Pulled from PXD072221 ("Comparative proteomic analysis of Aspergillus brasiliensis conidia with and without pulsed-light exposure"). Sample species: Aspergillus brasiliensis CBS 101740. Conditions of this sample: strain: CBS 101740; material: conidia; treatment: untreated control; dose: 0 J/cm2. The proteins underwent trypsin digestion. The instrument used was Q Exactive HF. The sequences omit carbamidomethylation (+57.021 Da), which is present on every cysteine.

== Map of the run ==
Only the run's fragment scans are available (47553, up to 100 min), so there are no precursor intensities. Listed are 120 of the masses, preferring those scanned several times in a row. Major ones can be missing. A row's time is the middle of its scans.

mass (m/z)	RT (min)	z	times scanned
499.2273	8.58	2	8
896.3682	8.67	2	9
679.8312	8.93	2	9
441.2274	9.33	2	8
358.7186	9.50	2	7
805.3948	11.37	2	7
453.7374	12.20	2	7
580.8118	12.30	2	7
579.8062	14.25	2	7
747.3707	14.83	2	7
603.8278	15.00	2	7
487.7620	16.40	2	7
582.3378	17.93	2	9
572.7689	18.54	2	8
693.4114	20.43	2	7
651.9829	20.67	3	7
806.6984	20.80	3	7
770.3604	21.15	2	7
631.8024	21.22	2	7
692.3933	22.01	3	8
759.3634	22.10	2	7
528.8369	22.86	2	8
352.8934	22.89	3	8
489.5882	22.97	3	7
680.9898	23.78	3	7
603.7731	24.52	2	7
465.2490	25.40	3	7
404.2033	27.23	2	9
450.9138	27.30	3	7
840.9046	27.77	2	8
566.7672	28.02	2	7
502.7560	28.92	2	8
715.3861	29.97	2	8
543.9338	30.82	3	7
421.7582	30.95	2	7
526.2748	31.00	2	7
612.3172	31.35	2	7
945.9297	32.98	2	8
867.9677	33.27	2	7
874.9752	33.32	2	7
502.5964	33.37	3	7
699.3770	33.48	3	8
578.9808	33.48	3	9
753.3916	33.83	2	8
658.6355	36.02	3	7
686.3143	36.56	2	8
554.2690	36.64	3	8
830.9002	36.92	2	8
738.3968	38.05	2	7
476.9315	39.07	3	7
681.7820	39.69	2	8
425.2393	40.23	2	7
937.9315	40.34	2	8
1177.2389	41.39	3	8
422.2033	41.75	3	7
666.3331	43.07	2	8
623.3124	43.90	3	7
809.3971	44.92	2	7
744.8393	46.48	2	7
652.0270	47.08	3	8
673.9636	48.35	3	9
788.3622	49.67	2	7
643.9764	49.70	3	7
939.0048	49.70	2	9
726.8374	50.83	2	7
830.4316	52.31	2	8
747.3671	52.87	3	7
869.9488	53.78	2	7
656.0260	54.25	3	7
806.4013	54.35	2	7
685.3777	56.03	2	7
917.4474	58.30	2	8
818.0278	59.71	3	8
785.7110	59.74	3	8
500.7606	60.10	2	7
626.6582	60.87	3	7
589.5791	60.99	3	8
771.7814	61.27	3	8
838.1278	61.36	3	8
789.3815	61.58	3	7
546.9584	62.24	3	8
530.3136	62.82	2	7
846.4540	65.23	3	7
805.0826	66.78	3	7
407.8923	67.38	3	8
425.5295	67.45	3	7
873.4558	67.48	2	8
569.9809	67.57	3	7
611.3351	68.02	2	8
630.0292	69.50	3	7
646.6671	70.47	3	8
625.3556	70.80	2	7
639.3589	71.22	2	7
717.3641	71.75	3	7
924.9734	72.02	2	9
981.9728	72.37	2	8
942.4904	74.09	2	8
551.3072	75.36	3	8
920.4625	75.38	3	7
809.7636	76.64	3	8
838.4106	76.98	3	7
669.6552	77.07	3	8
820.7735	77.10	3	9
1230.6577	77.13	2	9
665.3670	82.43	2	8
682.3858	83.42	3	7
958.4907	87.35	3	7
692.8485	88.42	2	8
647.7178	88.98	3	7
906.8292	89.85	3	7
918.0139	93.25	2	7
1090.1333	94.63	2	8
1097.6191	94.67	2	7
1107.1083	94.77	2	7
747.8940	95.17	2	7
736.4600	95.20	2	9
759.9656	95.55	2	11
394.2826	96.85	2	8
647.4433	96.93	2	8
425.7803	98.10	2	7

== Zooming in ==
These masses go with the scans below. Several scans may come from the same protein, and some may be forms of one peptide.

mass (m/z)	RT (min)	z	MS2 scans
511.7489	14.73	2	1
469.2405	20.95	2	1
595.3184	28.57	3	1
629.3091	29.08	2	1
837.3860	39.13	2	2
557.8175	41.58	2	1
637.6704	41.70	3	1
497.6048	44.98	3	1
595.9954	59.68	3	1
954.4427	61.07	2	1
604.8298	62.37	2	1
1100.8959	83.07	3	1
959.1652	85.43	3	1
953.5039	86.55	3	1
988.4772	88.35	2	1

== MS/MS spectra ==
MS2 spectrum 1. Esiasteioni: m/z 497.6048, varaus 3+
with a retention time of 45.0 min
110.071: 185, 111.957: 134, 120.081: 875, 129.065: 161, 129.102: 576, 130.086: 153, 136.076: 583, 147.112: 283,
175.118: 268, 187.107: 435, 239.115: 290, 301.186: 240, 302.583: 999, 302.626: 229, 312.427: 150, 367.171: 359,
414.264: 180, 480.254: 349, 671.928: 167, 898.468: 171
Proposed sequence: THQIISSYFIGPK - confident
Annotated peaks: immonium F (120.081) | immonium Y (136.076) | y1-H2O (129.102) | b3 (367.171) | b4 (480.254) | b2 (239.115) | y1 (147.112) | y3 (301.186) | immonium H (110.071) | y4 (414.264) | y8 (898.468) | y1-NH3 (130.086)

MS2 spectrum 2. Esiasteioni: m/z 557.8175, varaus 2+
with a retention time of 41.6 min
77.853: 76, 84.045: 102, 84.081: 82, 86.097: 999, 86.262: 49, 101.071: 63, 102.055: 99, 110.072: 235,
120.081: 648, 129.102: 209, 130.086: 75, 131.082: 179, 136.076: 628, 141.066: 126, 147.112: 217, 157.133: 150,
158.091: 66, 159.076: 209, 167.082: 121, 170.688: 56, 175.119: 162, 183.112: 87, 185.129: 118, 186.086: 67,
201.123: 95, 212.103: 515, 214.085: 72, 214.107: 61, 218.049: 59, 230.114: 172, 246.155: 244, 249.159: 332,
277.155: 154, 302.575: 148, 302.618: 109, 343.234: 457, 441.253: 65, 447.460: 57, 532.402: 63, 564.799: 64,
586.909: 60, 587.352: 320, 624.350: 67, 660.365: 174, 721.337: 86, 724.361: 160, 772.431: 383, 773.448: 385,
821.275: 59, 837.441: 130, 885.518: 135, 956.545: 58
Proposed sequence: ASALGQPFPVK - confident
Annotated peaks: immonium L/I (86.097) | immonium F (120.081) | b3-H2O (212.103) | y3 (343.234) | y7 (772.431) | y5 (587.352) | y1 (147.112) | b2 (159.076) | y1-H2O (129.102) | a2 (131.082) | b3 (230.114) | AL-CO internal (157.133) | y8 (885.518) | b2-H2O (141.066) | AL internal (185.129) | immonium Q-NH3 (84.045) | immonium K-NH3 (84.081) | y1-NH3 (130.086) | GQ internal (186.086) | GQ-CO internal (158.091) | immonium Q (101.071) | y9 (956.545)

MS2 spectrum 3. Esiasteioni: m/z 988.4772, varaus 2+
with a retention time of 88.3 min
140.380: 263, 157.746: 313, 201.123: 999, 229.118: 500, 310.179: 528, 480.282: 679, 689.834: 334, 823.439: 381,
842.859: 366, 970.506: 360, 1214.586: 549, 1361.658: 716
Proposed sequence: DLESGLFDEFTLEGIYK - fairly confident
Annotated peaks: a2 (201.123) | y11 (1361.658) | y4 (480.282) | y10 (1214.586) | y2 (310.179) | b2 (229.118) | y8 (970.506)

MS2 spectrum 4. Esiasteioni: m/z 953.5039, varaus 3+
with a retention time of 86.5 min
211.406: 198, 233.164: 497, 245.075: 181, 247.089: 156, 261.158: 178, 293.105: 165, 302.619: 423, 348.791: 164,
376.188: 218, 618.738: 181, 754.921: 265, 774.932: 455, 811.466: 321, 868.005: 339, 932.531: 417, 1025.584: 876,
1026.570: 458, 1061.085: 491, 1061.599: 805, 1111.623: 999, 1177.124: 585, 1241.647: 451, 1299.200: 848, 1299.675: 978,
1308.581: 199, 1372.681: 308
Proposed sequence: IFDEMTAWELLNLRPDTVLSIPQR selected as M+1 - fairly confident
Annotated peaks: y19²⁺ (1111.623) | y17²⁺ (1025.584) | y20²⁺ (1177.124) | a2 (233.164) | y18²⁺ (1061.085) | y21²⁺ (1241.647) | y16²⁺ (932.531) | y15²⁺ (868.005) | y14²⁺ (811.466) | y23²⁺ (1372.681) | y13²⁺ (754.921) | b3 (376.188) | DE internal (245.075) | b2 (261.158)

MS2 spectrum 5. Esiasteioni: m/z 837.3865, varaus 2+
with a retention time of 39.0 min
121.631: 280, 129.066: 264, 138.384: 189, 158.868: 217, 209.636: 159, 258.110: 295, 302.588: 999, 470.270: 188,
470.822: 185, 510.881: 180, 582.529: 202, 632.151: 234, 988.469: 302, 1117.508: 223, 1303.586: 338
Proposed sequence: GAEIDAELQAEDEQR - fairly confident
Annotated peaks: y11 (1303.586) | y8 (988.469) | b3 (258.110) | b2 (129.066) | y9 (1117.508)

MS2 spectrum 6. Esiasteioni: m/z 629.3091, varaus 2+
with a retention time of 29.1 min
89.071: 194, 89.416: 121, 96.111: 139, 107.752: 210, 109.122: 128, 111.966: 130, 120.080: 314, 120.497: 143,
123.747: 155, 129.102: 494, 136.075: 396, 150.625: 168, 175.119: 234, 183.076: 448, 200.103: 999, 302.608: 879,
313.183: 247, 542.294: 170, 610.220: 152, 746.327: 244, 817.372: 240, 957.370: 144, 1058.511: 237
Proposed sequence: AQIQAAYDSYK - fairly confident
Annotated peaks: b2 (200.103) | y1-H2O (129.102) | b2-NH3 (183.076) | immonium Y (136.075) | b3 (313.183) | y6 (746.327) | y7 (817.372) | y9 (1058.511)

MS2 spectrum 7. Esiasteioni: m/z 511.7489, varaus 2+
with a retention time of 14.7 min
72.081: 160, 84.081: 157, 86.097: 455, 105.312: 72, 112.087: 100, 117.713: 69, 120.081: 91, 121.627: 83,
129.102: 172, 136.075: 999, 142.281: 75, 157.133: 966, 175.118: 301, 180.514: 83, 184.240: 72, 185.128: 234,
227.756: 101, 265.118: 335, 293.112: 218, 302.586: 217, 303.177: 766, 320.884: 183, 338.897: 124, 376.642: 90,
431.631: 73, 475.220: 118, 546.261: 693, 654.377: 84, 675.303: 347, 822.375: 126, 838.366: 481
Proposed sequence: AIYEAGDQR - confident
Annotated peaks: immonium Y (136.075) | a2 (157.133) | y2 (303.177) | y5 (546.261) | y7 (838.366) | immonium L/I (86.097) | y6 (675.303) | y5-NH3²⁺ (265.118) | y1 (175.118) | b2 (185.128) | YE internal (293.112) | y4 (475.220) | immonium R-NH3 (112.087)

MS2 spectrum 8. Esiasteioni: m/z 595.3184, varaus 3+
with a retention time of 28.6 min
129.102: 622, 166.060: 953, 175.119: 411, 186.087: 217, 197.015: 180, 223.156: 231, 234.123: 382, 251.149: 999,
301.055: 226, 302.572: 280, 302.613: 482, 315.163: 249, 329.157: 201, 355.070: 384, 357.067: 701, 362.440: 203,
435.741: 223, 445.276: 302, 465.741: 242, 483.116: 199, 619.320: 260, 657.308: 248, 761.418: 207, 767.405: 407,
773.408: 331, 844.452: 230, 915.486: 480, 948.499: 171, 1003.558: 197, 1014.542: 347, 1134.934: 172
Proposed sequence: IHPDGHLVAAGGVDGQIK - fairly confident
Annotated peaks: b2 (251.149) | y1-H2O (129.102) | y10 (915.486) | y16²⁺ (767.405) | y11 (1014.542) | y8 (773.408) | y4 (445.276) | PDGHLV internal (619.320) | b6 (657.308) | a2 (223.156) | y9 (844.452) | AGG internal (186.087) | b6²⁺ (329.157)

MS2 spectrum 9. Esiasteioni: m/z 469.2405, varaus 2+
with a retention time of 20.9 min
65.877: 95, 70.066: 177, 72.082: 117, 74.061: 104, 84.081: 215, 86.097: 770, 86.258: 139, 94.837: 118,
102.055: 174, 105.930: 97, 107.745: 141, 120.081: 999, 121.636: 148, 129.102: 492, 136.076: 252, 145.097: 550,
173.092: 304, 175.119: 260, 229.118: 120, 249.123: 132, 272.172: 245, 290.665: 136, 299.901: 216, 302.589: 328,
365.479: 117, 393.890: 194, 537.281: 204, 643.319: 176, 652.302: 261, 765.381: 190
Proposed sequence: TALDYAQR - confident
Annotated peaks: immonium L/I (86.097) | a2 (145.097) | b2 (173.092) | y5 (652.302) | y1 (175.119) | immonium Y (136.076) | y4 (537.281) | y6 (765.381) | a1 (74.061)

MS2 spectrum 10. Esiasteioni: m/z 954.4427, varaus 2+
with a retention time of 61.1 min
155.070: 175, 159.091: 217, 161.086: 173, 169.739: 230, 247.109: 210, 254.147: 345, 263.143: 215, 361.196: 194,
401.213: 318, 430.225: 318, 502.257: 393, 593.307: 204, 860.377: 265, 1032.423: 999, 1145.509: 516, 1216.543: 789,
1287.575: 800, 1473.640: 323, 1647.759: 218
Proposed sequence: LSAYWAAIGDENDTPER - confident
Annotated peaks: y9 (1032.423) | y12 (1287.575) | y11 (1216.543) | y10 (1145.509) | y4 (502.257) | b3-H2O (254.147) | y13 (1473.640) | y3 (401.213) | y7 (860.377) | immonium W (159.091)

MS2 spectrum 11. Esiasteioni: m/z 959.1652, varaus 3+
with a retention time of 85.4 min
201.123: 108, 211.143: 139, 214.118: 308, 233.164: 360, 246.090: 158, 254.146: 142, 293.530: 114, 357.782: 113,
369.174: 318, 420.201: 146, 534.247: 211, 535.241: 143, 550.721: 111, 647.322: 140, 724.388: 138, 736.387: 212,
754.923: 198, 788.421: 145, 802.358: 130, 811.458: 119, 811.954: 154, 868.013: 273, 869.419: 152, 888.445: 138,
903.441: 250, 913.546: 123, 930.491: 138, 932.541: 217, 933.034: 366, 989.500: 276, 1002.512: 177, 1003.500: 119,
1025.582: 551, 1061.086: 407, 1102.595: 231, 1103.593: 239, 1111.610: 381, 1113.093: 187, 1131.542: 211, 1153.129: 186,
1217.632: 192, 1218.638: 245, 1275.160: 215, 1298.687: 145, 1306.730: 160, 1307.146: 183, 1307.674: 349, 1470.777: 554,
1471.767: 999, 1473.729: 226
Proposed sequence: IFDEM(+15.99)TAWELLNLRPDTVLSIPQR selected as M+2 - fairly confident
Annotated peaks: y17²⁺ (1025.582) | y18²⁺ (1061.086) | y19²⁺ (1111.610) | y16²⁺ 13C (933.034) | a2 (233.164) | y15²⁺ (868.013) | y19-H2O²⁺ (1102.595) | y16²⁺ (932.541) | y22-CH4SO²⁺ (1275.160) | y13²⁺ (754.923) | y22²⁺ (1307.146) | y14²⁺ 13C (811.954) | y8 (913.546) | y14²⁺ (811.458)

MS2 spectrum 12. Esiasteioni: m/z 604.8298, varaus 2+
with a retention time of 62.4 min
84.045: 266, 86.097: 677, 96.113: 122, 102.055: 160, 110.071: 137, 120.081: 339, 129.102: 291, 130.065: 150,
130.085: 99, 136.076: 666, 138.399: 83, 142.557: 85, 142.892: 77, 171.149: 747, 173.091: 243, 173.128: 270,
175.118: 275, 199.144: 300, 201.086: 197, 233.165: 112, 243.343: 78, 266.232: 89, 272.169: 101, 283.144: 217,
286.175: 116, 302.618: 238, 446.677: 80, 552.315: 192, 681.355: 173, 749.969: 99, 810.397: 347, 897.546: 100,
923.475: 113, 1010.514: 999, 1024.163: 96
Proposed sequence: VVSLEEYLTR - confident
Annotated peaks: y8 (1010.514) | a2 (171.149) | immonium L/I (86.097) | immonium Y (136.076) | y6 (810.397) | b2 (199.144) | y1 (175.118) | immonium E-H2O (84.045) | y4 (552.315) | y5 (681.355) | immonium E (102.055) | b3 (286.175) | y7 (923.475)

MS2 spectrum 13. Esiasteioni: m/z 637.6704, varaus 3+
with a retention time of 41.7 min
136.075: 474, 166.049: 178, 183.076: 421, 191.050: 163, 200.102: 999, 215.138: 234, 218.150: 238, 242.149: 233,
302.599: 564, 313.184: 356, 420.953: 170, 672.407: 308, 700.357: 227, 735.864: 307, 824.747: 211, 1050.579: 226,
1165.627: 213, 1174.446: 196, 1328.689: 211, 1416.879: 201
Proposed sequence: AQIQAAYDSYKVNLQAK - confident
Annotated peaks: b2 (200.102) | immonium Y (136.075) | b2-NH3 (183.076) | b3 (313.184) | y6 (672.407) | y2 (218.150) | QI internal (242.149) | y12²⁺ (700.357) | y9 (1050.579) | y10 (1165.627) | y11 (1328.689)

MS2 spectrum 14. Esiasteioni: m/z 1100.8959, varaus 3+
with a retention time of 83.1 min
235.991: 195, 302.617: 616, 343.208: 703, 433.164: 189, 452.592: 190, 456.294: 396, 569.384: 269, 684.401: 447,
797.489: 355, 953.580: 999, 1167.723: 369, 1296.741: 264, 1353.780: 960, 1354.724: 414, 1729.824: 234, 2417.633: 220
Proposed sequence: SESDGAGGVIEKEEGETTAVGETLGVLDLLPAR selected as M+1 - fairly confident
Annotated peaks: y9 (953.580) | y13 (1353.780) | y3 (343.208) | y6 (684.401) | y4 (456.294) | y11 (1167.723) | y7 (797.489) | y5 (569.384) | y12 (1296.741)

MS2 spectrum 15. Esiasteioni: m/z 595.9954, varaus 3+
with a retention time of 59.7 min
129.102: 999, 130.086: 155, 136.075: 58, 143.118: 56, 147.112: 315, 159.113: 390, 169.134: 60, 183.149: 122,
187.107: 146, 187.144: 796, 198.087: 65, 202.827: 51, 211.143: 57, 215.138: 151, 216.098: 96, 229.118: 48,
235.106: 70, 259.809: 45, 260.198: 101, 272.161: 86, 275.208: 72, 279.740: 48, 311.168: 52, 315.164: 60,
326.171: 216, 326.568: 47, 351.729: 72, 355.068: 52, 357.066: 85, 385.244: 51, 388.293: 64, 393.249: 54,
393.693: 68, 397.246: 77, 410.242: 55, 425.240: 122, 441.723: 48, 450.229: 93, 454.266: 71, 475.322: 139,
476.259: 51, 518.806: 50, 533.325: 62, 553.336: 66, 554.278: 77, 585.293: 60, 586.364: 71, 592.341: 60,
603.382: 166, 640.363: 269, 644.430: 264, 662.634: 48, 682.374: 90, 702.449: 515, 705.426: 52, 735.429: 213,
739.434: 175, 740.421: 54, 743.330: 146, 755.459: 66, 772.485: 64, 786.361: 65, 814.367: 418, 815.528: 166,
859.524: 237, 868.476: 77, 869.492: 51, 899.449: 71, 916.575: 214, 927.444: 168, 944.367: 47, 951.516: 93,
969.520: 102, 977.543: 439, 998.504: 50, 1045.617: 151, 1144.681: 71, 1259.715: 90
Proposed sequence: GGDLRDEALSQSALLIK - confident
Annotated peaks: y1-H2O (129.102) | y3²⁺ (187.144) | b8 (814.367) | y1 (147.112) | y6 (644.430) | y8 (859.524) | b9 (927.444) | y1-NH3 (130.086) | b7 (743.330) | y2 (260.198) | ALS internal (272.161) | y7-NH3 (755.459) | y7 (772.485) | SALL internal (385.244)
Probably mixed in: SVKPLDVETIVQSLKK [z=3] - b2 (187.107) | y2 (275.208) | y3 (388.293) | y4 (475.322) | y5 (603.382) | b6 (640.363) | y6 (702.449) | b7 (739.434) | y7 (815.528) | b8 (868.476) | y8 (916.575) | b9 (969.520) | y9 (1045.617) | y11 (1259.715)

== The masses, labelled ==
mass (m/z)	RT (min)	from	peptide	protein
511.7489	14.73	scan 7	AIYEAGDQR	Uncharacterized protein (A0A1L9V025)
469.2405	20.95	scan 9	TALDYAQR	Uncharacterized protein (A0A1L9UAT3)
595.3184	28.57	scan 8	IHPDGHLVAAGGVDGQIK	Pre-mRNA-processing factor 19 (A0A1L9UZY6)
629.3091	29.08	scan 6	AQIQAAYDSYK	C2H2-type domain-containing protein (A0A1L9UB76)
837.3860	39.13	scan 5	GAEIDAELQAEDEQR	Uncharacterized protein (A0A1L9V025)
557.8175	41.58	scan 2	ASALGQPFPVK	C2H2-type domain-containing protein (A0A1L9UB76)
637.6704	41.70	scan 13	AQIQAAYDSYKVNLQAK	C2H2-type domain-containing protein (A0A1L9UB76)
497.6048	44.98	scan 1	THQIISSYFIGPK	L-tyrosine decarboxylase C-terminal domain-containing protein (A0A1L9V2J7)
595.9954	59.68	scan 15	GGDLRDEALSQSALLIK	C2H2-type domain-containing protein (A0A1L9UB76)
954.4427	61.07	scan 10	LSAYWAAIGDENDTPER	L-tyrosine decarboxylase C-terminal domain-containing protein (A0A1L9V2J7)
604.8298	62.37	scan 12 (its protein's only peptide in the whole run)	VVSLEEYLTR	Oxaloacetate acetylhydrolase (A0A1L9U8I8) (rests on one peptide)
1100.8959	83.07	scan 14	SESDGAGGVIEKEEGETTAVGETLGVLDLLPAR selected as M+1	C2H2-type domain-containing protein (A0A1L9UB76)
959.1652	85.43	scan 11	IFDEM(+15.99)TAWELLNLRPDTVLSIPQR selected as M+2	L-tyrosine decarboxylase C-terminal domain-containing protein (A0A1L9V2J7)
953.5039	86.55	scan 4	IFDEMTAWELLNLRPDTVLSIPQR selected as M+1	L-tyrosine decarboxylase C-terminal domain-containing protein (A0A1L9V2J7)
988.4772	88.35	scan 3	DLESGLFDEFTLEGIYK	C2H2-type domain-containing protein (A0A1L9UB76)

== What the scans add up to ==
- Scans 1, 4, 10 and 11: 3 peptides of L-tyrosine decarboxylase C-terminal domain-containing protein (ASPBRDRAFT_71362, A0A1L9V2J7). These scans cover residues 12-24, 215-238 and 513-529 of its 1053 residues.
- Scans 2, 3, 6, 13, 14 and 15: 6 peptides of C2H2-type domain-containing protein (ASPBRDRAFT_131779, A0A1L9UB76). These scans cover residues 120-136, 181-247 and 527-537 of its 847 residues.
- Scans 5 and 7: 2 peptides of Uncharacterized protein (ASPBRDRAFT_115268, A0A1L9V025). These scans cover residues 15-23 and 101-115 of its 123 residues.